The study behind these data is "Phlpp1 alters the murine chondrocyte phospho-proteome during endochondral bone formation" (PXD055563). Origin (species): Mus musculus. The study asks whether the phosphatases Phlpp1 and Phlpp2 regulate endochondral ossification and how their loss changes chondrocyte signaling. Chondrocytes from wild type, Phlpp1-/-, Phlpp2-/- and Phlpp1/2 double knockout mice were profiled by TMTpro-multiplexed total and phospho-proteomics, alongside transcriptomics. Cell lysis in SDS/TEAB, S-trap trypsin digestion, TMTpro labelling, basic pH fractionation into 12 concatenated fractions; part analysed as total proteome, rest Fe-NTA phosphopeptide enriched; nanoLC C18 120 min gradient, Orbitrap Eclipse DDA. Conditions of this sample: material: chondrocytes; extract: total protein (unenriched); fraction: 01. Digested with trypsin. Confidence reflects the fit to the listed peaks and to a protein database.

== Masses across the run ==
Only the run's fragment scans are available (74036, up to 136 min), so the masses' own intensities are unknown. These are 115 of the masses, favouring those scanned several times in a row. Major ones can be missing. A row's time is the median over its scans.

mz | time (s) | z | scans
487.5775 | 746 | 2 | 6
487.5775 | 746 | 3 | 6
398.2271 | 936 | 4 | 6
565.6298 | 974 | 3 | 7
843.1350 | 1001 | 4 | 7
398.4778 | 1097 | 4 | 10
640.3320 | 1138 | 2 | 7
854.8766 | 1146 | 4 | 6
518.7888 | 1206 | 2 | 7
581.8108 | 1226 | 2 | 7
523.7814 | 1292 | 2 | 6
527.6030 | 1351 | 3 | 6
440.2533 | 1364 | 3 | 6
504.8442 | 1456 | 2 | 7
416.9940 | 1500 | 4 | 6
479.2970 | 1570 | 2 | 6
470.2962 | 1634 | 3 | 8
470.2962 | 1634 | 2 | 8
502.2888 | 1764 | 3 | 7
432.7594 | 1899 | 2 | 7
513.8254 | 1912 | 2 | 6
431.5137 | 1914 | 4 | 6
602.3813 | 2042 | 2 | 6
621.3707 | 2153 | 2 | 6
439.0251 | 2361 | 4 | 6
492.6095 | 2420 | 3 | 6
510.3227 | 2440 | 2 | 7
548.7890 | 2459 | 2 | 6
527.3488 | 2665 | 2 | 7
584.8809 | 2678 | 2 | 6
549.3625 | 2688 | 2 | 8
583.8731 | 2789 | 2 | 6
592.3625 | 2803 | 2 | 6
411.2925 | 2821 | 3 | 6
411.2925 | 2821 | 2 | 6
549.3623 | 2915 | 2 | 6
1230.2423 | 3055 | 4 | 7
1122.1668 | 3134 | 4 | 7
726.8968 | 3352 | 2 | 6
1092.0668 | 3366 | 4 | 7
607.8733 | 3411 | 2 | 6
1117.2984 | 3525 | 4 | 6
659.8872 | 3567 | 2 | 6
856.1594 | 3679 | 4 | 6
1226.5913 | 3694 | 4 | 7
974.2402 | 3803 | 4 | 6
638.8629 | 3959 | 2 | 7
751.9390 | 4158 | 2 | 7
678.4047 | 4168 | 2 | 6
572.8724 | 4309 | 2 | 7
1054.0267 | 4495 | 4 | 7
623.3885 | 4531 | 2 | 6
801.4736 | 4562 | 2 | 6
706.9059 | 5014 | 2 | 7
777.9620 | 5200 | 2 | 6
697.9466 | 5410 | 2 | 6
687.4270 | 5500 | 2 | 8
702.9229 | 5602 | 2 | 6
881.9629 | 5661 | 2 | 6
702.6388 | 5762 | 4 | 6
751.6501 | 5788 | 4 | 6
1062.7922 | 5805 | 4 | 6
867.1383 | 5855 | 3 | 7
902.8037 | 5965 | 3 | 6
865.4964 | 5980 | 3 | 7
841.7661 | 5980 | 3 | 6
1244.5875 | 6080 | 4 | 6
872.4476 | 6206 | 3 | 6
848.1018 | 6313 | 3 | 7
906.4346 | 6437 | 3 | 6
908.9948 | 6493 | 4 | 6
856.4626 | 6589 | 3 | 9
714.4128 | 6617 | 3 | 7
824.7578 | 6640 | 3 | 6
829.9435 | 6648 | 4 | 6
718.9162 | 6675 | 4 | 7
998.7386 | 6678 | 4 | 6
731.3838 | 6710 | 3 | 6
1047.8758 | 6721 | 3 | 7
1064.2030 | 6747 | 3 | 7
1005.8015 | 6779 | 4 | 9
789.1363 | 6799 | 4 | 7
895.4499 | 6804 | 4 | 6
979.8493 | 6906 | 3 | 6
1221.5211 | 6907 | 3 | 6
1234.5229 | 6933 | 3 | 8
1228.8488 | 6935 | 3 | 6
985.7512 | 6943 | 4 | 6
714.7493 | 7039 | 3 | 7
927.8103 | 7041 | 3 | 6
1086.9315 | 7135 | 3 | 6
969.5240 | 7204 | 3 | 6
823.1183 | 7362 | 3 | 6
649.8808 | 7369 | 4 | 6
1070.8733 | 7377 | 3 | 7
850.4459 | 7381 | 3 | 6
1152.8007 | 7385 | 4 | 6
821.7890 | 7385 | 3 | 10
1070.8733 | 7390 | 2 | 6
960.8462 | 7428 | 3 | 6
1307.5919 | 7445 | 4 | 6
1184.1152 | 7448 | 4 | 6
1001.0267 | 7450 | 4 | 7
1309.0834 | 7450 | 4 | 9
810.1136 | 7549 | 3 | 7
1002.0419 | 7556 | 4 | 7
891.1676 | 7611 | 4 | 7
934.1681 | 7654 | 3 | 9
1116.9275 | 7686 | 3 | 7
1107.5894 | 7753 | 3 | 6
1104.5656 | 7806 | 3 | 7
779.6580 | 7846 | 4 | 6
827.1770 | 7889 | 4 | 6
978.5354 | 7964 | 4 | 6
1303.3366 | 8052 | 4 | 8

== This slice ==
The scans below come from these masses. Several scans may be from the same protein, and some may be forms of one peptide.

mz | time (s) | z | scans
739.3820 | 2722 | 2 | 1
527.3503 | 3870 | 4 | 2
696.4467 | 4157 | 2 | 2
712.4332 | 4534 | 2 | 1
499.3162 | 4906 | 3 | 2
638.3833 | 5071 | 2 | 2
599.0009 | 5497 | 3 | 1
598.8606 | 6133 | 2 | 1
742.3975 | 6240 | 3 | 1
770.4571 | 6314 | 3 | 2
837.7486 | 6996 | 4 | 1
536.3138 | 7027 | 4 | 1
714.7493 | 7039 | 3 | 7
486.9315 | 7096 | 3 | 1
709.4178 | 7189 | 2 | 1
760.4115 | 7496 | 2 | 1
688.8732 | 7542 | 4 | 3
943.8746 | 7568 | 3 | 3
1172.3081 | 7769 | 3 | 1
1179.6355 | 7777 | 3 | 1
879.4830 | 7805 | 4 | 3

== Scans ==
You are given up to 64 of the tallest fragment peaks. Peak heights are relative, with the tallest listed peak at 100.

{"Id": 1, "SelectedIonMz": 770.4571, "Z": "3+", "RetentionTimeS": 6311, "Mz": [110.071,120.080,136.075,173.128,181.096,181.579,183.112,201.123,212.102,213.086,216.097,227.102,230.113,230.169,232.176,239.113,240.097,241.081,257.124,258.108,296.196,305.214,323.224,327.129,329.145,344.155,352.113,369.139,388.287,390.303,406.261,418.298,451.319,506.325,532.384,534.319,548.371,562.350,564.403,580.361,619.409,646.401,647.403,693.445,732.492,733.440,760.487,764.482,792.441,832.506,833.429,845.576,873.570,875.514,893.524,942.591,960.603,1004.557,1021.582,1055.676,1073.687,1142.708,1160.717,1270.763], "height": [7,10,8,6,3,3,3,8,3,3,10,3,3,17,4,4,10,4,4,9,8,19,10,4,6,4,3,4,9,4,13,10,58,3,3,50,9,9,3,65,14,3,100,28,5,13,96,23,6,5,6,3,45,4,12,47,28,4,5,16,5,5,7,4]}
ID: (tmtpro)-TQILLSLSQQEAIEK(tmtpro)
Confidence: 0.99
Protein: Cullin-7 (Cul7, Q8VE73)
Matched peaks: 173.128 (int LS-CO) | 183.112 (int LS-H2O) | 201.123 (int LS) | 216.097 (int SQ) | 230.113 (int QE-CO) | 240.097 (int QE-H2O) | 257.124 (int QQ) | 258.108 (int QE) | 305.214 (intact tag) | 329.145 (int QEA) | 344.155 (int SQQ) | 406.261 (b1) | 451.319 (y1) | 506.325 (a2) | 534.319 (b2) | 562.350 (y2-H2O) | 580.361 (y2) | 619.409 (a3) | 647.403 (b3) | 693.445 (y3) | 732.492 (a4) | 760.487 (b4) | 764.482 (y4) | 845.576 (a5) | 873.570 (b5) | 875.514 (y5-H2O) | 893.524 (y5) | 942.591 (b6-H2O) | 960.603 (b6) | 1004.557 (y6-NH3) | 1021.582 (y6) | 1055.676 (b7-H2O) | 1073.687 (b7) | 1142.708 (b8-H2O) | 1160.717 (b8) | 1270.763 (b9-H2O)

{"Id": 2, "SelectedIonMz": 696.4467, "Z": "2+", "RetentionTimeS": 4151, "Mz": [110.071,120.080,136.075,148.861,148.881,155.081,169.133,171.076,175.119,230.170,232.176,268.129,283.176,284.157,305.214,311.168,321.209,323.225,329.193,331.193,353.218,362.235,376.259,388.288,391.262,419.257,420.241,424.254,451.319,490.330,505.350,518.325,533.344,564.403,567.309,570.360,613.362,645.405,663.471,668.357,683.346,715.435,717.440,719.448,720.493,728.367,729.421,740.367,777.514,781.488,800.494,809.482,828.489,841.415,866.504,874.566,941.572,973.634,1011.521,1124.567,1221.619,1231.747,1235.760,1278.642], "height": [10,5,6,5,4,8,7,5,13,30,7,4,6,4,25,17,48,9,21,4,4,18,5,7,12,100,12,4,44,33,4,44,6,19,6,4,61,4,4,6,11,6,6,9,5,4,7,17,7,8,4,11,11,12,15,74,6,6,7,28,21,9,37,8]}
ID: (tmtpro)-NVPGGVLK(tmtpro)
Confidence: 0.99
Protein: Cullin-7 (Cul7, Q8VE73)
Matched peaks: 305.214 (intact tag) | 311.168 (int VPGG) | 391.262 (a1) | 419.257 (b1) | 424.254 (int PGGVL) | 451.319 (y1) | 490.330 (a2) | 518.325 (b2) | 564.403 (y2) | 663.471 (y3) | 720.493 (y4) | 729.421 (b5) | 777.514 (y5) | 800.494 (a6) | 828.489 (b6) | 874.566 (y6) | 941.572 (b7) | 973.634 (y7)

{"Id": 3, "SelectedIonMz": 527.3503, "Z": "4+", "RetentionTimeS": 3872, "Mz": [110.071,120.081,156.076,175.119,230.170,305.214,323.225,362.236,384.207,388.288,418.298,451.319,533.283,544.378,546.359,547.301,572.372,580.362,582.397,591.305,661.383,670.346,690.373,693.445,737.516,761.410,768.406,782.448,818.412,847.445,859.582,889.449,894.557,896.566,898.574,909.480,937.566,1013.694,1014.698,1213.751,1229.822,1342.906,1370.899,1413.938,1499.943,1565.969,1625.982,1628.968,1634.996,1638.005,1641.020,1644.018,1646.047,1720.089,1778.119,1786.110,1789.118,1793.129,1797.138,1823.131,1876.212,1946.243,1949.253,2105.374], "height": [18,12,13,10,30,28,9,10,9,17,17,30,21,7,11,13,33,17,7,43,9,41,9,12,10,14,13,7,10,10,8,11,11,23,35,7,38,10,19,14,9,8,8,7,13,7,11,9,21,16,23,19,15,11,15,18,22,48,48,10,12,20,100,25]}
ID: (tmtpro)-K(tmtpro)K(tmtpro)PFIEK(tmtpro)
Confidence: 0.90
Protein: Protein LTV1 homolog (Ltv1, Q6NSQ7)
Matched peaks: 120.081 (Imm-F) | 305.214 (intact tag) | 451.319 (y1) | 580.362 (y2) | 693.445 (y3) | 737.516 (b1) | 937.566 (y5) | 1413.938 (b4)
Probable co-eluting peptide: (tmtpro)-GNDVAFHFNPR/3 at m/z 526.61, with 175.119 (y1) | 533.283 (y4) | 591.305 (b3) | 690.373 (b4) | 761.410 (b5)

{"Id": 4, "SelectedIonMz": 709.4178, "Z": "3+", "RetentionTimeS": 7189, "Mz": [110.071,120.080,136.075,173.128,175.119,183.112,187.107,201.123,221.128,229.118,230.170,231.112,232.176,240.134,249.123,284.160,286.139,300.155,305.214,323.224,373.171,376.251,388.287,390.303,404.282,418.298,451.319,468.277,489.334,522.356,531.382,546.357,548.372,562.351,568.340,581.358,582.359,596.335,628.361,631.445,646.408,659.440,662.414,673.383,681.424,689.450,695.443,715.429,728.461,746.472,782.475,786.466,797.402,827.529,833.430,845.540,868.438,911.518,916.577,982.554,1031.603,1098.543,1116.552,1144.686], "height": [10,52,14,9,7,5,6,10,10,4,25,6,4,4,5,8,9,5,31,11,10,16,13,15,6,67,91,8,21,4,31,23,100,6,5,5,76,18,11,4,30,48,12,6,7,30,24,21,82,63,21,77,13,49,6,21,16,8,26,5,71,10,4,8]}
ID: (tmtpro)-AIGLSVADLAESIMK(tmtpro)
Confidence: 0.99
Protein: L-lactate dehydrogenase A chain (Ldha, P06151)
Matched peaks: 173.128 (int LS-CO) | 183.112 (int LS-H2O) | 187.107 (int SV) | 201.123 (int LS) | 229.118 (int DL) | 286.139 (int VAD) | 300.155 (int ADL) | 305.214 (intact tag) | 373.171 (int SVAD) | 376.251 (b1) | 451.319 (y1) | 489.334 (b2) | 546.357 (b3) | 582.359 (y2) | 631.445 (a4) | 659.440 (b4) | 695.443 (y3) | 728.461 (b5-H2O) | 746.472 (b5) | 782.475 (y4) | 827.529 (b6-H2O) | 845.540 (b6) | 911.518 (y5) | 916.577 (b7) | 982.554 (y6) | 1031.603 (b8) | 1144.686 (b9)

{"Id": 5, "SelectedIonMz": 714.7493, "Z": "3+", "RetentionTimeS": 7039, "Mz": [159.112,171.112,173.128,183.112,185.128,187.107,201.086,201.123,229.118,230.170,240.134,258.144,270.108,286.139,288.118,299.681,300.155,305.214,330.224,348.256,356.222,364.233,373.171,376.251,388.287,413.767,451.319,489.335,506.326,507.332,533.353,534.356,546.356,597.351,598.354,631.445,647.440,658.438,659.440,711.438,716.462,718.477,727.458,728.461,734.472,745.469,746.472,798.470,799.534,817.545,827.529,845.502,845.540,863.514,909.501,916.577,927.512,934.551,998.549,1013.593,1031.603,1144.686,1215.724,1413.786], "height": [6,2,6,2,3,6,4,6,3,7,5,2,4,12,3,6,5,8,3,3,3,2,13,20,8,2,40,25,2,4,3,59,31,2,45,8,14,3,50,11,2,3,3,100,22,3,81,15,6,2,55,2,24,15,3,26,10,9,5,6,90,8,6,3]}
Compared with scan 4, the neutral mass is about 15.99 Da heavier. Recurring here: scan 4's b3, b4, b5, b6, b7, b8, b9 and y1. Moved by the same mass: that scan's y2 to 598.354, y3 to 711.438, y4 to 798.470, y5 to 927.512, y6 to 998.549.
ID: (tmtpro)-AIGLSVADLAESIM(ox)K(tmtpro)
Confidence: 0.99
Protein: L-lactate dehydrogenase A chain (Ldha, P06151)
Matched peaks: 159.112 (int SV-CO) | 171.112 (int IG) | 173.128 (int LS-CO) | 183.112 (int LS-H2O) | 185.128 (int LA) | 187.107 (int SV) | 201.086 (int AE) | 201.123 (int LS) | 229.118 (int DL) | 240.134 (int GLS-H2O) | 258.144 (int GLS) | 270.108 (int AES-H2O) | 286.139 (int VAD) | 288.118 (int AES) | 299.681 (y2++) | 300.155 (int ADL) | 305.214 (intact tag) | 348.256 (a1) | 356.222 (y3++) | 373.171 (int SVAD) | 376.251 (b1) | 451.319 (y1) | 489.335 (b2) | 534.356 (y2-CH4SO) | 546.356 (b3) | 598.354 (y2) | 631.445 (a4) | 647.440 (y3-CH4SO) | 659.440 (b4) | 711.438 (y3) | 718.477 (a5) | 728.461 (b5-H2O) | 734.472 (y4-CH4SO) | 746.472 (b5) | 798.470 (y4) | 817.545 (a6) | 827.529 (b6-H2O) | 845.540 (b6) | 863.514 (y5-CH4SO) | 909.501 (y5-H2O) | 916.577 (b7) | 927.512 (y5) | 934.551 (y6-CH4SO) | 998.549 (y6) | 1013.593 (b8-H2O) | 1031.603 (b8) | 1144.686 (b9) | 1215.724 (b10) | 1413.786 (b12-H2O)

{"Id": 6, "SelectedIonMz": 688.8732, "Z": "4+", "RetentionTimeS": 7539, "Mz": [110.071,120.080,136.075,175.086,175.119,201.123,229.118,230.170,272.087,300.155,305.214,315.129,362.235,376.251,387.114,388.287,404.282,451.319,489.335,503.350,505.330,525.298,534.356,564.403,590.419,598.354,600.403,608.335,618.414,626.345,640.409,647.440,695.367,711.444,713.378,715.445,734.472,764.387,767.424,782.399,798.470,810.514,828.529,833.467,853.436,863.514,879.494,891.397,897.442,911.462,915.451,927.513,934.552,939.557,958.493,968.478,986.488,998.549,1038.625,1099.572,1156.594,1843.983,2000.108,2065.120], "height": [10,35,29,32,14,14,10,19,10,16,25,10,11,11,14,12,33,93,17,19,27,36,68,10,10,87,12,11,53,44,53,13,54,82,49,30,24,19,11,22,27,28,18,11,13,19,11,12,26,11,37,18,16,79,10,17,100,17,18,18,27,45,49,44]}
Compared with scan 5, the neutral mass is about 610.24 Da heavier. Recurring here: scan 5's y1, y2, y3, y4, y5 and y6. Shifted by that mass: that scan's b1 to 986.488 (b6 here), b2 to 1099.572 (b7 here), b3 to 1156.594 (b8 here).
ID: (tmtpro)-GYTSW(ox)AIGLSVADLAESIM(ox)K(tmtpro)
Confidence: 0.90
Protein: L-lactate dehydrogenase A chain (Ldha, P06151)
Matched peaks: 136.075 (Imm-Y) | 201.123 (int LS) | 229.118 (int DL) | 300.155 (int ADL) | 305.214 (intact tag) | 362.235 (b1) | 451.319 (y1) | 525.298 (b2) | 534.356 (y2-CH4SO) | 598.354 (y2) | 608.335 (b3-H2O) | 626.345 (b3) | 647.440 (y3-CH4SO) | 695.367 (b4-H2O) | 711.444 (y3) | 713.378 (b4) | 734.472 (y4-CH4SO) | 798.470 (y4) | 863.514 (y5-CH4SO) | 897.442 (b5-H2O) | 915.451 (b5) | 927.513 (y5) | 934.552 (y6-CH4SO) | 958.493 (a6) | 968.478 (b6-H2O) | 986.488 (b6) | 998.549 (y6) | 1099.572 (b7) | 1156.594 (b8)

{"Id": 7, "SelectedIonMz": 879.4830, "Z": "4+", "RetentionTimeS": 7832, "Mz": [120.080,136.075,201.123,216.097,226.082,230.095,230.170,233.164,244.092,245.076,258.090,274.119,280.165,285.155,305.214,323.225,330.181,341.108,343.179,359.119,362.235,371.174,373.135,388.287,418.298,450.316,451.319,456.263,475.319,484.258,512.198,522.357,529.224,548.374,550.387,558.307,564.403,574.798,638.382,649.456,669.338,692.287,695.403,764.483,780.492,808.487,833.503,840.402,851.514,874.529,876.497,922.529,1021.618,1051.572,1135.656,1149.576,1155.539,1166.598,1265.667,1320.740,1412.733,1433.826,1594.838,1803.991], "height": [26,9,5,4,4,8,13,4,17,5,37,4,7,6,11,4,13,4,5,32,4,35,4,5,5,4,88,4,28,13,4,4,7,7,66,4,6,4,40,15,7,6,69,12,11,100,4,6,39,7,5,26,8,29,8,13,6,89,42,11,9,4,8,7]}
ID: (tmtpro)-GLYGINEDVFLSVPC(cam)ILGQNGISDVVK(tmtpro)
Confidence: 0.99
Protein: L-lactate dehydrogenase A chain (Ldha, P06151)
Matched peaks: 120.080 (Imm-F) | 136.075 (Imm-Y) | 201.123 (int LS) | 216.097 (int NE-CO) | 226.082 (int NE-H2O) | 230.095 (int PC(cam)-CO) | 244.092 (int NE) | 245.076 (int ED) | 258.090 (int PC(cam)) | 274.119 (int C(cam)I) | 285.155 (int GIN) | 305.214 (intact tag) | 341.108 (int NED-H2O) | 359.119 (int NED) | 362.235 (b1) | 371.174 (int PC(cam)I) | 451.319 (y1) | 475.319 (b2) | 484.258 (int PC(cam)IL) | 550.387 (y2) | 638.382 (b3) | 649.456 (y3) | 669.338 (int PC(cam)ILGQ) | 695.403 (b4) | 764.483 (y4) | 780.492 (a5) | 808.487 (b5) | 833.503 (y5-H2O) | 851.514 (y5) | 922.529 (b6) | 1021.618 (y7) | 1051.572 (b7) | 1135.656 (y8) | 1149.576 (b8-NH3) | 1166.598 (b8) | 1265.667 (b9) | 1320.740 (y10) | 1412.733 (b10) | 1433.826 (y11) | 1594.838 (b12-H2O) | 1803.991 (y14)

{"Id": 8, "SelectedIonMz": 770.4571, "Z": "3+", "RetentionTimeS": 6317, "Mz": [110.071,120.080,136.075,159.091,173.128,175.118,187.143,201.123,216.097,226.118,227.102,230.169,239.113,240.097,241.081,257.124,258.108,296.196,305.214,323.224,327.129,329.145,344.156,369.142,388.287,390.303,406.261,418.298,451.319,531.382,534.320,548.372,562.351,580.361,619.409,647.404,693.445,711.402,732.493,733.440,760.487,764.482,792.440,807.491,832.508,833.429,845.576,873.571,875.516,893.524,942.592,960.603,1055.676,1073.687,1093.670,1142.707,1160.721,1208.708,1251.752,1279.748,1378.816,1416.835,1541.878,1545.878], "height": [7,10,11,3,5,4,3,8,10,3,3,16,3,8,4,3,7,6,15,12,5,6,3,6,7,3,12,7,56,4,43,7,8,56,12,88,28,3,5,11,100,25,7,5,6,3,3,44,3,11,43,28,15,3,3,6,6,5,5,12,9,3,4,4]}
The same precursor as scan 1 and at about the same time. Shared peaks include that scan's b6, b7, b8, y1, y2, y3, y4 and y5.
ID: (tmtpro)-TQILLSLSQQEAIEK(tmtpro)
Confidence: 0.99
Protein: Cullin-7 (Cul7, Q8VE73)
Matched peaks: 173.128 (int LS-CO) | 201.123 (int LS) | 216.097 (int SQ) | 240.097 (int QE-H2O) | 257.124 (int QQ) | 258.108 (int QE) | 305.214 (intact tag) | 329.145 (int QEA) | 344.156 (int SQQ) | 406.261 (b1) | 451.319 (y1) | 534.320 (b2) | 562.351 (y2-H2O) | 580.361 (y2) | 619.409 (a3) | 647.404 (b3) | 693.445 (y3) | 732.493 (a4) | 760.487 (b4) | 764.482 (y4) | 845.576 (a5) | 873.571 (b5) | 875.516 (y5-H2O) | 893.524 (y5) | 942.592 (b6-H2O) | 960.603 (b6) | 1055.676 (b7-H2O) | 1073.687 (b7) | 1142.707 (b8-H2O) | 1160.721 (b8) | 1416.835 (b10) | 1545.878 (b11)

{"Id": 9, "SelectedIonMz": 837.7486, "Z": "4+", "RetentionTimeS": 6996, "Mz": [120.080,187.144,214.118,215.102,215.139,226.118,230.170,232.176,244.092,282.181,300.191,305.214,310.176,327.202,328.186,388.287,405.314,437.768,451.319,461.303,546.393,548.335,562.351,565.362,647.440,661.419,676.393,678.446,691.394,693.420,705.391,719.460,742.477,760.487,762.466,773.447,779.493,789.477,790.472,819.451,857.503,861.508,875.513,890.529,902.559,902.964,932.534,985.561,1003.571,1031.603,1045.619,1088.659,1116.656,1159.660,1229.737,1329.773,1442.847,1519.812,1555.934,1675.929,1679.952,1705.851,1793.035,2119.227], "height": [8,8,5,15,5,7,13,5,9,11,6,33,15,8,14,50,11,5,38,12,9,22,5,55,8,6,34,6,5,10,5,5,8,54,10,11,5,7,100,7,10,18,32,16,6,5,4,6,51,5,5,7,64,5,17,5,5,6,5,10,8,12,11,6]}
ID: (ac)-ATLK(tmtpro)DQLIVNLLK(tmtpro)EEQAPQNK(tmtpro)
Confidence: 0.99
Protein: L-lactate dehydrogenase A chain (Ldha, P06151)
Matched peaks: 187.144 (int TL-CO) | 214.118 (int VN) | 215.102 (b2) | 215.139 (int TL) | 226.118 (int PQ) | 244.092 (int DQ) | 300.191 (a3) | 305.214 (intact tag) | 310.176 (b3-H2O) | 327.202 (int IVN) | 328.186 (b3) | 451.319 (y1) | 546.393 (int LK(tmtpro)) | 548.335 (y2-NH3) | 562.351 (int K(tmtpro)E) | 565.362 (y2) | 647.440 (int TLK(tmtpro)) | 661.419 (int LK(tmtpro)D) | 676.393 (y3-NH3) | 691.394 (int K(tmtpro)EE) | 693.420 (y3) | 742.477 (b4-H2O) | 760.487 (b4) | 762.466 (int TLK(tmtpro)D) | 773.447 (y4-NH3) | 789.477 (int LK(tmtpro)DQ) | 790.472 (y4) | 819.451 (int K(tmtpro)EEQ) | 857.503 (b5-H2O) | 861.508 (y5) | 875.513 (b5) | 985.561 (b6-H2O) | 1003.571 (b6) | 1088.659 (a7) | 1116.656 (b7) | 1229.737 (b8) | 1442.847 (b10) | 1555.934 (b11) | 1679.952 (y9) | 1793.035 (y10) | 2119.227 (y13)

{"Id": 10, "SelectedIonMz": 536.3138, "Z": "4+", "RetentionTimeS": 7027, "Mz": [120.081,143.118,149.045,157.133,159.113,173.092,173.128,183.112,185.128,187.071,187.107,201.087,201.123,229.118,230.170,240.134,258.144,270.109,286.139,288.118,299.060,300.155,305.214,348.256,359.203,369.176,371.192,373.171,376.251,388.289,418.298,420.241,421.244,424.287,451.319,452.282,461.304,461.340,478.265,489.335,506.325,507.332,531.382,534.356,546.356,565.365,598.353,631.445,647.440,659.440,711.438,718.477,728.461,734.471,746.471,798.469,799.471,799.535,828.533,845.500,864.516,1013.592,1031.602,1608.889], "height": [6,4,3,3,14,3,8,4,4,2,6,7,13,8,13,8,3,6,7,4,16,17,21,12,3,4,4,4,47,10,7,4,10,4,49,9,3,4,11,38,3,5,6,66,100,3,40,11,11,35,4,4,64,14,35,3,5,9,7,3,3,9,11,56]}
The same neutral mass as scan 5, in a different charge state and at about the same time. Shared peaks include that scan's b3, b4, b5, b8, y1, y2, y3 and y4.
ID: (tmtpro)-AIGLSVADLAESIM(ox)K(tmtpro)
Confidence: 0.99
Protein: L-lactate dehydrogenase A chain (Ldha, P06151)
Matched peaks: 157.133 (int LA-CO) | 159.113 (int SV-CO) | 173.092 (int AE-CO) | 173.128 (int LS-CO) | 183.112 (int LS-H2O) | 185.128 (int LA) | 187.071 (int AD) | 187.107 (int SV) | 201.087 (int AE) | 201.123 (int LS) | 229.118 (int DL) | 240.134 (int GLS-H2O) | 258.144 (int GLS) | 270.109 (int AES-H2O) | 286.139 (int VAD) | 288.118 (int AES) | 300.155 (int ADL) | 305.214 (intact tag) | 348.256 (a1) | 371.192 (int ADLA) | 373.171 (int SVAD) | 376.251 (b1) | 451.319 (y1) | 461.340 (a2) | 489.335 (b2) | 534.356 (y2-CH4SO) | 546.356 (b3) | 598.353 (y2) | 631.445 (a4) | 647.440 (y3-CH4SO) | 659.440 (b4) | 711.438 (y3) | 718.477 (a5) | 728.461 (b5-H2O) | 734.471 (y4-CH4SO) | 746.471 (b5) | 798.469 (y4) | 1013.592 (b8-H2O) | 1031.602 (b8)

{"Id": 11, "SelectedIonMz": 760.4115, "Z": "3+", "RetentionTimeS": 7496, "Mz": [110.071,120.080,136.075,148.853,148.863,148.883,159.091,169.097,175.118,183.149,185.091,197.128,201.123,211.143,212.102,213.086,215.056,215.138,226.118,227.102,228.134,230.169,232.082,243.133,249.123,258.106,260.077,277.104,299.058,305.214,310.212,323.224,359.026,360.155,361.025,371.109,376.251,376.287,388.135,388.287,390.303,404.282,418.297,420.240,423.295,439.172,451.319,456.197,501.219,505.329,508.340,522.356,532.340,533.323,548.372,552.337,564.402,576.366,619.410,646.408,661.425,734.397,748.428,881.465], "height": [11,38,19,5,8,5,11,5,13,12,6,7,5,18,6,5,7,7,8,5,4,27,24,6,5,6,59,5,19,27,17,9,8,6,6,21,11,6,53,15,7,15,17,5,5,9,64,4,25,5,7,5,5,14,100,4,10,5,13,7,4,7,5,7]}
ID: not identified

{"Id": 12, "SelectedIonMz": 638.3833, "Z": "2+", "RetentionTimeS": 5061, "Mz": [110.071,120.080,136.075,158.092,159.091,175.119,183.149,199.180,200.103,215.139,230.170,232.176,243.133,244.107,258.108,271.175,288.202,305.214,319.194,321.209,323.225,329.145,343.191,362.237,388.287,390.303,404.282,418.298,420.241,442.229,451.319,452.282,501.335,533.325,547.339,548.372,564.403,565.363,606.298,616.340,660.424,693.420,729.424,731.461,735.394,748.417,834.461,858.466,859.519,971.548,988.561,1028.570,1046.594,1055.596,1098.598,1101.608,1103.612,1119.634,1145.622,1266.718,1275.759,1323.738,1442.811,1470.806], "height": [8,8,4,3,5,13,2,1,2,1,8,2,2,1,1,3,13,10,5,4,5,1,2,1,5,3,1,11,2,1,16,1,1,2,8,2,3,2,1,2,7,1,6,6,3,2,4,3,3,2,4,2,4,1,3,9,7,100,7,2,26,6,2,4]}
ID: (tmtpro)-LELAQELR
Confidence: 0.99
Protein: Cullin-7 (Cul7, Q8VE73)
Matched peaks: 158.092 (y1-NH3) | 175.119 (y1) | 271.175 (y2-NH3) | 288.202 (y2) | 305.214 (intact tag) | 329.145 (int AQE) | 390.303 (a1) | 418.298 (b1) | 442.229 (int ELAQ) | 547.339 (b2) | 616.340 (y5) | 660.424 (b3) | 729.424 (y6) | 731.461 (b4) | 858.466 (y7) | 859.519 (b5) | 988.561 (b6) | 1275.759 (prec)

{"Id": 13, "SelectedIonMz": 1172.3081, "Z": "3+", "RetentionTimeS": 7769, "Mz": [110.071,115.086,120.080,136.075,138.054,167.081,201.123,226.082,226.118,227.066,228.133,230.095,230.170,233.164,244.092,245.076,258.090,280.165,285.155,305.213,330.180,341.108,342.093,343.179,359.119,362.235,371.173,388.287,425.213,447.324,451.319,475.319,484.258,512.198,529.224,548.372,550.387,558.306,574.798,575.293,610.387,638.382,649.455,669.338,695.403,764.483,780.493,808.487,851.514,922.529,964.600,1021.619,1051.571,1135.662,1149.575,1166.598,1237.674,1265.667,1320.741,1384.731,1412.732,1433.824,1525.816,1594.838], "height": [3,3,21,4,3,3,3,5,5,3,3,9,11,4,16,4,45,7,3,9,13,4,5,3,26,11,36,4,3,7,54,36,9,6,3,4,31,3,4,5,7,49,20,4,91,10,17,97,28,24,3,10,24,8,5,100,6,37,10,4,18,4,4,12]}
Same neutral mass as scan 7, in a different charge state. Recurring here: scan 7's y2, y3, y4, y5, y7, y8, y10 and y11.
ID: (tmtpro)-GLYGINEDVFLSVPC(cam)ILGQNGISDVVK(tmtpro)
Confidence: 0.99
Protein: L-lactate dehydrogenase A chain (Ldha, P06151)
Matched peaks: 120.080 (Imm-F) | 136.075 (Imm-Y) | 201.123 (int LS) | 226.082 (int NE-H2O) | 227.066 (int ED-H2O) | 228.133 (int IN) | 230.095 (int PC(cam)-CO) | 244.092 (int NE) | 245.076 (int ED) | 258.090 (int PC(cam)) | 285.155 (int GIN) | 305.213 (intact tag) | 341.108 (int NED-H2O) | 359.119 (int NED) | 362.235 (b1) | 371.173 (int PC(cam)I) | 447.324 (a2) | 451.319 (y1) | 475.319 (b2) | 484.258 (int PC(cam)IL) | 550.387 (y2) | 610.387 (a3) | 638.382 (b3) | 649.455 (y3) | 669.338 (int PC(cam)ILGQ) | 695.403 (b4) | 764.483 (y4) | 780.493 (a5) | 808.487 (b5) | 851.514 (y5) | 922.529 (b6) | 964.600 (y6) | 1021.619 (y7) | 1051.571 (b7) | 1135.662 (y8) | 1149.575 (b8-NH3) | 1166.598 (b8) | 1237.674 (a9) | 1265.667 (b9) | 1320.741 (y10) | 1412.732 (b10) | 1433.824 (y11) | 1525.816 (b11) | 1594.838 (b12-H2O)

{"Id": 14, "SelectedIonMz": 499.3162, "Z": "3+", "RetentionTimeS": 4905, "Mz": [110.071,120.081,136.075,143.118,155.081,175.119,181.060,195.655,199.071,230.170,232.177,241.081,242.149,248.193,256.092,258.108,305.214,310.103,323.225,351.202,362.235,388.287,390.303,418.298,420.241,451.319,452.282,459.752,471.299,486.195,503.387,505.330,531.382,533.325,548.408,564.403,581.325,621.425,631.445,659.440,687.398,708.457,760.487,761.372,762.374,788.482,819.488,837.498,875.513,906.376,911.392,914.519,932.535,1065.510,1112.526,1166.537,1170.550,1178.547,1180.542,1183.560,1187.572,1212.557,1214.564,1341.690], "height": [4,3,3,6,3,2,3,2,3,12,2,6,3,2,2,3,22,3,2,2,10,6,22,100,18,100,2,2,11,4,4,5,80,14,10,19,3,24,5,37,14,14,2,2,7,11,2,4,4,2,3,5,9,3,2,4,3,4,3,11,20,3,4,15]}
ID: (tmtpro)-ILQESGLK(tmtpro)
Confidence: 0.50
Alternatives: (tmtpro)-LIQESGLK(tmtpro) (0.50)
These differ only by I and L, which have the same mass.
Protein: Flavin reductase (NADPH) (Blvrb, Q923D2)
Matched peaks (top candidate): 242.149 (int LQ) | 258.108 (int QE) | 305.214 (intact tag) | 390.303 (a1) | 418.298 (b1) | 451.319 (y1) | 503.387 (a2) | 531.382 (b2) | 564.403 (y2) | 621.425 (y3) | 631.445 (a3) | 659.440 (b3) | 708.457 (y4) | 760.487 (a4) | 788.482 (b4) | 819.488 (y5-H2O) | 837.498 (y5) | 875.513 (b5) | 914.519 (b6-H2O) | 932.535 (b6)

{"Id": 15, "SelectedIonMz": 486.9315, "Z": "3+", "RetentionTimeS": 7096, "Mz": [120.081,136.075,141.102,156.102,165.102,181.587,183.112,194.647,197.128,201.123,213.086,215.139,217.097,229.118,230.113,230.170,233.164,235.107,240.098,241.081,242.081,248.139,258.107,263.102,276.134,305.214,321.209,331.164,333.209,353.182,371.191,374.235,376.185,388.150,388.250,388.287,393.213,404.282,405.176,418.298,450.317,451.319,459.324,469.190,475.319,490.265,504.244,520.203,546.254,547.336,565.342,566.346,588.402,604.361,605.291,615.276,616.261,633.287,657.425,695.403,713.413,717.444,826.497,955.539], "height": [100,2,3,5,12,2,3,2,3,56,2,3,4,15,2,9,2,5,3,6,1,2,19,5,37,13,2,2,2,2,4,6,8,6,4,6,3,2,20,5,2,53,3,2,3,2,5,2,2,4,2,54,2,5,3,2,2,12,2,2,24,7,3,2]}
ID: DIFQEIFDK(tmtpro)
Confidence: 0.99
Protein: Isocitrate dehydrogenase [NADP], mitochondrial (Idh2, P54071)
Matched peaks: 120.081 (Imm-F) | 201.123 (a2) | 229.118 (b2) | 230.113 (int QE-CO) | 235.107 (int FD-CO) | 240.098 (int QE-H2O) | 248.139 (int FQ-CO) | 258.107 (int QE) | 263.102 (int FD) | 276.134 (int FQ) | 305.214 (intact tag) | 353.182 (int QEI-H2O) | 371.191 (int QEI) | 376.185 (b3) | 405.176 (int FQE) | 451.319 (y1) | 504.244 (b4) | 566.346 (y2) | 605.291 (a5) | 615.276 (b5-H2O) | 616.261 (b5-NH3) | 633.287 (b5) | 695.403 (y3-H2O) | 713.413 (y3) | 826.497 (y4) | 955.539 (y5)

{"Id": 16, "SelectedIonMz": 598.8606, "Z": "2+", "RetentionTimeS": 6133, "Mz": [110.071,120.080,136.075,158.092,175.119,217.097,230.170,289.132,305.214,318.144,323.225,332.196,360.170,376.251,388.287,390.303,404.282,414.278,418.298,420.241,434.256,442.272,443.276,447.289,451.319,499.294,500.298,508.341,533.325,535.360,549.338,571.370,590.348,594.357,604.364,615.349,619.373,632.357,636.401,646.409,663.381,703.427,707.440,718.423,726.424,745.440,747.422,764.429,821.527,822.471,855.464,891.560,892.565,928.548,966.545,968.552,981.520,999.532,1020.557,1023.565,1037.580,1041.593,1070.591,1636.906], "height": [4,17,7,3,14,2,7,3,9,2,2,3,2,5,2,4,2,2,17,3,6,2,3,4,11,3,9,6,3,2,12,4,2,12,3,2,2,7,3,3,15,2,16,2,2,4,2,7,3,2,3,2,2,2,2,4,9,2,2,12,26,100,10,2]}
ID: (tmtpro)-AAFLLAMR
Confidence: 0.99
Protein: Cullin-7 (Cul7, Q8VE73)
Matched peaks: 120.080 (Imm-F) | 158.092 (y1-NH3) | 175.119 (y1) | 289.132 (y2-NH3) | 305.214 (intact tag) | 360.170 (y3-NH3) | 376.251 (b1) | 447.289 (b2) | 590.348 (prec-NH3++) | 594.357 (b3) | 707.440 (b4) | 891.560 (b6)

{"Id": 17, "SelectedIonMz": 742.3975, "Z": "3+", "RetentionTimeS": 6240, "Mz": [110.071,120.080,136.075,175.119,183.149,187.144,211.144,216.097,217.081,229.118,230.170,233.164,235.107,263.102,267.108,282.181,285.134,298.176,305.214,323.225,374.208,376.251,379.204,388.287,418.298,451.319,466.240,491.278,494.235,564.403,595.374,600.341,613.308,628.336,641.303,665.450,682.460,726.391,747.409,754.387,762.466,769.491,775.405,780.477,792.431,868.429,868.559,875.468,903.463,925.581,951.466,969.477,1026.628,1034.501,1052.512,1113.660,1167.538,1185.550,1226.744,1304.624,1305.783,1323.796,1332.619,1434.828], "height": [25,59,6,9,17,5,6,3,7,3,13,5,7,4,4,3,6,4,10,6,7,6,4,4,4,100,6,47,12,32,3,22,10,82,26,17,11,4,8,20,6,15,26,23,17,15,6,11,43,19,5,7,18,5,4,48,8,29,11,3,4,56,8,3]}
ID: LNEHFLNTTDFLDTIK(tmtpro)
Confidence: 0.99
Protein: Isocitrate dehydrogenase [NADP], mitochondrial (Idh2, P54071)
Matched peaks: 110.071 (Imm-H) | 120.080 (Imm-F) | 305.214 (intact tag) | 451.319 (y1) | 466.240 (a4) | 494.235 (b4) | 564.403 (y2) | 613.308 (a5) | 641.303 (b5) | 665.450 (y3) | 726.391 (a6) | 754.387 (b6) | 762.466 (y4-H2O) | 780.477 (y4) | 868.429 (b7) | 951.466 (b8-H2O) | 969.477 (b8) | 1052.512 (b9-H2O) | 1167.538 (b10-H2O) | 1185.550 (b10) | 1304.624 (a11) | 1332.619 (b11)

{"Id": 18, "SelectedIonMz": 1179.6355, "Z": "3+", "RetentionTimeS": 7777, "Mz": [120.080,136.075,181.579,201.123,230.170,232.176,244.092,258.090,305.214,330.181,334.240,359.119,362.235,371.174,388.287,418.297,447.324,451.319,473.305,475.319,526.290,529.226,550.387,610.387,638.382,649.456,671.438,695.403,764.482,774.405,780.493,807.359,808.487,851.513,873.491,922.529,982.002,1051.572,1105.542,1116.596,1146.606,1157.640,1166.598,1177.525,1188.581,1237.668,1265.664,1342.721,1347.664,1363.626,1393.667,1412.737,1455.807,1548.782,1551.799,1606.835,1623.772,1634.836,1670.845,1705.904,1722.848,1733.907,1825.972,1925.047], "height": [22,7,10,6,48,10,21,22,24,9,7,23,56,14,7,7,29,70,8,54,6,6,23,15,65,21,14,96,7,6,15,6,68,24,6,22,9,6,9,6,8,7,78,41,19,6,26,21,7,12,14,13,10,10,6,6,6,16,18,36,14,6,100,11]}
Relative to scan 7, the neutral mass is about 21.98 Da heavier. The peaks in common include scan 7's b6, b7, b8, b9, b10, y1, y2 and y3. Moved by the same mass: that scan's y5 to 873.491, y8 to 1157.640, y10 to 1342.721, y11 to 1455.807, y14 to 1825.972.
ID: (tmtpro)-GLYGINEDVFLSVPC(cam)ILGQNGISDVVK(tmtpro) with a sodium ion in place of a proton (+21.982 Da); the site is not settled
Confidence: 0.90
Protein: L-lactate dehydrogenase A chain (Ldha, P06151)
Matched peaks: 120.080 (Imm-F) | 136.075 (Imm-Y) | 201.123 (int LS) | 244.092 (int NE) | 258.090 (int PC(cam)) | 305.214 (intact tag) | 334.240 (a1) | 359.119 (int NED) | 362.235 (b1) | 371.174 (int PC(cam)I) | 447.324 (a2) | 451.319 (y1) | 475.319 (b2) | 550.387 (y2) | 610.387 (a3) | 638.382 (b3) | 649.456 (y3) | 695.403 (b4) | 780.493 (a5) | 808.487 (b5) | 873.491 (y5) | 922.529 (b6) | 1051.572 (b7) | 1157.640 (y8) | 1166.598 (b8) | 1237.668 (a9) | 1265.664 (b9) | 1342.721 (y10) | 1412.737 (b10) | 1455.807 (y11) | 1825.972 (y14) | 1925.047 (y15)

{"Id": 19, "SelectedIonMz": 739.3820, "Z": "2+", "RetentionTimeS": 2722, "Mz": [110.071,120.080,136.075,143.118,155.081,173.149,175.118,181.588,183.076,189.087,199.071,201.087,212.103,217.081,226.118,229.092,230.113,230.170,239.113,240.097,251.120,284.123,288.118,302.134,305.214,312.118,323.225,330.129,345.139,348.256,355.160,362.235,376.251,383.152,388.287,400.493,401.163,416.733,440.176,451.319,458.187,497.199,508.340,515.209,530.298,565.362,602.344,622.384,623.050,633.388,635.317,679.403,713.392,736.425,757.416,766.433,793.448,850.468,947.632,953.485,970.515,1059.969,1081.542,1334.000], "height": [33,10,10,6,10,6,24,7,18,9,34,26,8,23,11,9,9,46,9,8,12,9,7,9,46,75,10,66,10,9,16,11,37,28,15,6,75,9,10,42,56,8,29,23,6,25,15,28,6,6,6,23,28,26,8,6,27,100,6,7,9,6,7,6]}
ID: (ac)-ASEAGGIGGGGGGGK(tmtpro)
Confidence: 0.99
Protein: Nuclear pore complex protein Nup153 (Nup153, E9Q3G8)
Matched peaks: 183.076 (b2-H2O) | 189.087 (int SE-CO) | 199.071 (int SE-H2O) | 201.087 (b2) | 217.081 (int SE) | 229.092 (int GGGG) | 288.118 (int SEA) | 302.134 (a3) | 305.214 (intact tag) | 312.118 (b3-H2O) | 330.129 (b3) | 345.139 (int SEAG) | 383.152 (b4-H2O) | 401.163 (b4) | 440.176 (b5-H2O) | 451.319 (y1) | 458.187 (b5) | 497.199 (b6-H2O) | 508.340 (y2) | 515.209 (b6) | 565.362 (y3) | 622.384 (y4) | 679.403 (y5) | 736.425 (y6) | 793.448 (y7) | 850.468 (y8)

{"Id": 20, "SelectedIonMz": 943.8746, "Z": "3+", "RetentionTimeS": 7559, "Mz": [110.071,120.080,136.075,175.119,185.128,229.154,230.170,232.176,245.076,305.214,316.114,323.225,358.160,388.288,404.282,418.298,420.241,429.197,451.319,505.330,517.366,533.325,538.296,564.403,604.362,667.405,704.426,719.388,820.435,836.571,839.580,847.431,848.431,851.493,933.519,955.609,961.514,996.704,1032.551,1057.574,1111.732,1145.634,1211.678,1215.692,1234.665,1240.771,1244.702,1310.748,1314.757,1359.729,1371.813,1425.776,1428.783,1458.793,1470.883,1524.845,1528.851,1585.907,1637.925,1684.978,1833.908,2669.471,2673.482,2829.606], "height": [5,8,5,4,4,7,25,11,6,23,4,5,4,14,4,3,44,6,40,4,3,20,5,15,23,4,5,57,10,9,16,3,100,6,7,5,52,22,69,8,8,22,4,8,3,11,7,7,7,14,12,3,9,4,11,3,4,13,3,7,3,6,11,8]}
ID: (tmtpro)-DLADELALVDVMEDK(tmtpro)LK(tmtpro)
Confidence: 0.99
Protein: L-lactate dehydrogenase A chain (Ldha, P06151)
Matched peaks: 185.128 (int LA) | 245.076 (int DE) | 305.214 (intact tag) | 316.114 (int ADE) | 358.160 (int DEL) | 420.241 (b1) | 429.197 (int LADE) | 451.319 (y1) | 505.330 (a2) | 533.325 (b2) | 564.403 (y2) | 604.362 (b3) | 719.388 (b4) | 820.435 (a5) | 848.431 (b5) | 933.519 (a6) | 961.514 (b6) | 996.704 (y3) | 1032.551 (b7) | 1111.732 (y4) | 1145.634 (b8) | 1240.771 (y5) | 1244.702 (b9) | 1359.729 (b10) | 1371.813 (y6) | 1458.793 (b11) | 1470.883 (y7) | 1585.907 (y8) | 1684.978 (y9) | 1833.908 (b14) | 2829.606 (prec)

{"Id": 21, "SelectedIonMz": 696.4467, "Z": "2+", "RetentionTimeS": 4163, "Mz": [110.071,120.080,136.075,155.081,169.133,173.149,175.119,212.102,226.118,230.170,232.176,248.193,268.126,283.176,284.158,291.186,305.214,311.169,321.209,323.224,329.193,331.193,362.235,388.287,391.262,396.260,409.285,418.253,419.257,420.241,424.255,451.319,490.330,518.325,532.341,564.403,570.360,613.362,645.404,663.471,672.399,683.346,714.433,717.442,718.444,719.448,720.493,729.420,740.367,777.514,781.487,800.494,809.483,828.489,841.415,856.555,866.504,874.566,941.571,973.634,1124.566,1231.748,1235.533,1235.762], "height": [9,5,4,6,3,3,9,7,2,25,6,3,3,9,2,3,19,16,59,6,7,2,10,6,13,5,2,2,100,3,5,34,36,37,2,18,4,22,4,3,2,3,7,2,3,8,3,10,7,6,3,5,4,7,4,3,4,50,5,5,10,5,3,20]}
Same precursor as scan 2 and at about the same time. Shared peaks include that scan's b7, y1, y2, y3, y4, y5, y6 and y7.
ID: (tmtpro)-NVPGGVLK(tmtpro)
Confidence: 0.99
Protein: Cullin-7 (Cul7, Q8VE73)
Matched peaks: 155.081 (int PG) | 212.102 (int PGG) | 305.214 (intact tag) | 311.169 (int VPGG) | 391.262 (a1) | 419.257 (b1) | 424.255 (int PGGVL) | 451.319 (y1) | 490.330 (a2) | 518.325 (b2) | 564.403 (y2) | 663.471 (y3) | 672.399 (b4) | 720.493 (y4) | 729.420 (b5) | 777.514 (y5) | 800.494 (a6) | 828.489 (b6) | 874.566 (y6) | 941.571 (b7) | 973.634 (y7)

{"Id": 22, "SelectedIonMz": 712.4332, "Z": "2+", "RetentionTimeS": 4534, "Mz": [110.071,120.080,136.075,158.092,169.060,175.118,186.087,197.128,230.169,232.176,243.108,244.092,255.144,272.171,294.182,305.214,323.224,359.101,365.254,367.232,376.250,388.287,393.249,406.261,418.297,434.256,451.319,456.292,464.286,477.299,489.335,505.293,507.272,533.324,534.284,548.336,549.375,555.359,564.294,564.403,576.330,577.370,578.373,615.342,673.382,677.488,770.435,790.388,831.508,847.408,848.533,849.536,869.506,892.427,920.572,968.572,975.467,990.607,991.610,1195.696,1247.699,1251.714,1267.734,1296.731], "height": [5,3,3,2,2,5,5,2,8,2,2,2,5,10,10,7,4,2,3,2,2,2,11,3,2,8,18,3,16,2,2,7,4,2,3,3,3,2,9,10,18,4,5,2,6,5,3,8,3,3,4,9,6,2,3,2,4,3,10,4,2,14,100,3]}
ID: (tmtpro)-EAAPPVVAIPR
Confidence: 0.99
Protein: Cullin-7 (Cul7, Q8VE73)
Matched peaks: 158.092 (y1-NH3) | 175.118 (y1) | 255.144 (y2-NH3) | 272.171 (y2) | 294.182 (int PPV) | 305.214 (intact tag) | 367.232 (int PVVA) | 393.249 (int PPVV) | 406.261 (a1) | 434.256 (b1) | 456.292 (y4) | 464.286 (int PPVVA) | 477.299 (a2) | 505.293 (b2) | 548.336 (a3) | 555.359 (y5) | 576.330 (b3) | 577.370 (int PPVVAI) | 673.382 (b4) | 770.435 (b5) | 831.508 (y8-NH3) | 848.533 (y8) | 869.506 (b6) | 968.572 (b7) | 990.607 (y10)
Probable co-eluting peptide: (tmtpro)-SDGPEGQGQGQLLIK(tmtpro)/3 at m/z 712.40, with 451.319 (y1) | 507.272 (b2) | 564.294 (b3) | 564.403 (y2) | 677.488 (y3) | 790.388 (b5) | 847.408 (b6) | 975.467 (b7)

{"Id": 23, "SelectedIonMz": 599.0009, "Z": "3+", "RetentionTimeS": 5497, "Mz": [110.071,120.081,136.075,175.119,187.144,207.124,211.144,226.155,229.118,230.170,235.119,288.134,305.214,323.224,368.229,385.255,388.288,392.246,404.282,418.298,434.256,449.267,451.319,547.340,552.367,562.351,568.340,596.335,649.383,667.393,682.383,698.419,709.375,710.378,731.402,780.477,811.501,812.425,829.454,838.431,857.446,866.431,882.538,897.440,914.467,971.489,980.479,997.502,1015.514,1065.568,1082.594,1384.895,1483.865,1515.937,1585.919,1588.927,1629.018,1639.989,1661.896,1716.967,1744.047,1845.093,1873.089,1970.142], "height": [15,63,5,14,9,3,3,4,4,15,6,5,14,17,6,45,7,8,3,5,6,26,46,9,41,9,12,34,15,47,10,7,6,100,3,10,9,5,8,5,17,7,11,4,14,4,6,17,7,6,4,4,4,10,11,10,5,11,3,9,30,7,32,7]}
ID: (tmtpro)-SGFNFGTLDTK(tmtpro)
Confidence: 0.99
Protein: Nuclear pore complex protein Nup153 (Nup153, E9Q3G8)
Matched peaks: 120.081 (Imm-F) | 229.118 (int LD) | 305.214 (intact tag) | 392.246 (b1) | 449.267 (b2) | 451.319 (y1) | 552.367 (y2) | 568.340 (a3) | 596.335 (b3) | 649.383 (y3-H2O) | 667.393 (y3) | 682.383 (a4) | 710.378 (b4) | 780.477 (y4) | 829.454 (a5) | 857.446 (b5) | 897.440 (b6-NH3) | 914.467 (b6) | 997.502 (b7-H2O) | 1015.514 (b7)

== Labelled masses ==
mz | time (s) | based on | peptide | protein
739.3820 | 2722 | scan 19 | (ac)-ASEAGGIGGGGGGGK(tmtpro) | Nup153
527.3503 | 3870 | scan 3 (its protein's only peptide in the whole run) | (tmtpro)-K(tmtpro)K(tmtpro)PFIEK(tmtpro) | Ltv1 (rests on one peptide)
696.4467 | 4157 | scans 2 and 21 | (tmtpro)-NVPGGVLK(tmtpro) | Cul7
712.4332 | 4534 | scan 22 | (tmtpro)-EAAPPVVAIPR | Cul7
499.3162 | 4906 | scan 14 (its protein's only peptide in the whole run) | (tmtpro)-ILQESGLK(tmtpro) (I or L uncertain) | Blvrb (rests on one peptide)
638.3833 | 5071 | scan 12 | (tmtpro)-LELAQELR | Cul7
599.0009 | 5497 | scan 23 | (tmtpro)-SGFNFGTLDTK(tmtpro) | Nup153
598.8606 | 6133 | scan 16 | (tmtpro)-AAFLLAMR | Cul7
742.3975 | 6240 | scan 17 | LNEHFLNTTDFLDTIK(tmtpro) | Idh2
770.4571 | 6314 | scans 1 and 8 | (tmtpro)-TQILLSLSQQEAIEK(tmtpro) | Cul7
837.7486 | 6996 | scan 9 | (ac)-ATLK(tmtpro)DQLIVNLLK(tmtpro)EEQAPQNK(tmtpro) | Ldha
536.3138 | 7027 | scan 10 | (tmtpro)-AIGLSVADLAESIM(ox)K(tmtpro) | Ldha
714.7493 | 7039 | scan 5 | (tmtpro)-AIGLSVADLAESIM(ox)K(tmtpro) | Ldha
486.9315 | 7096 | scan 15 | DIFQEIFDK(tmtpro) | Idh2
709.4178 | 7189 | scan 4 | (tmtpro)-AIGLSVADLAESIMK(tmtpro) | Ldha
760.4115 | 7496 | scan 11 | unknown | -
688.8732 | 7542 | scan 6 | (tmtpro)-GYTSW(ox)AIGLSVADLAESIM(ox)K(tmtpro) | Ldha
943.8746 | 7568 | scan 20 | (tmtpro)-DLADELALVDVMEDK(tmtpro)LK(tmtpro) | Ldha
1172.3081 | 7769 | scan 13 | (tmtpro)-GLYGINEDVFLSVPC(cam)ILGQNGISDVVK(tmtpro) | Ldha
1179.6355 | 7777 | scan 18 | (tmtpro)-GLYGINEDVFLSVPC(cam)ILGQNGISDVVK(tmtpro) with a sodium ion in place of a proton (+21.982 Da); the site is not settled | Ldha
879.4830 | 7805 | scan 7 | (tmtpro)-GLYGINEDVFLSVPC(cam)ILGQNGISDVVK(tmtpro) | Ldha

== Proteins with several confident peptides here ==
- Scans 1, 2, 8, 12, 16, 21 and 22: 5 peptides of Cullin-7 (Cul7, Q8VE73). These scans cover residues 195-209, 745-752, 1086-1096, 1170-1177 and 1510-1517 of its 1689 residues.
- Scans 4, 5, 6, 7, 9, 10, 13, 18 and 20: 5 peptides of L-lactate dehydrogenase A chain (Ldha, P06151). These scans cover residues 2-22, 43-59, 246-265 and 279-305 of its 332 residues.
- Scans 15 and 17: 2 peptides of Isocitrate dehydrogenase [NADP], mitochondrial (Idh2, P54071). These scans cover residues 264-272 and 427-442 of its 452 residues.
- Scans 19 and 23: 2 peptides of Nuclear pore complex protein Nup153 (Nup153, E9Q3G8). These scans cover residues 2-16 and 1035-1045 of its 1462 residues.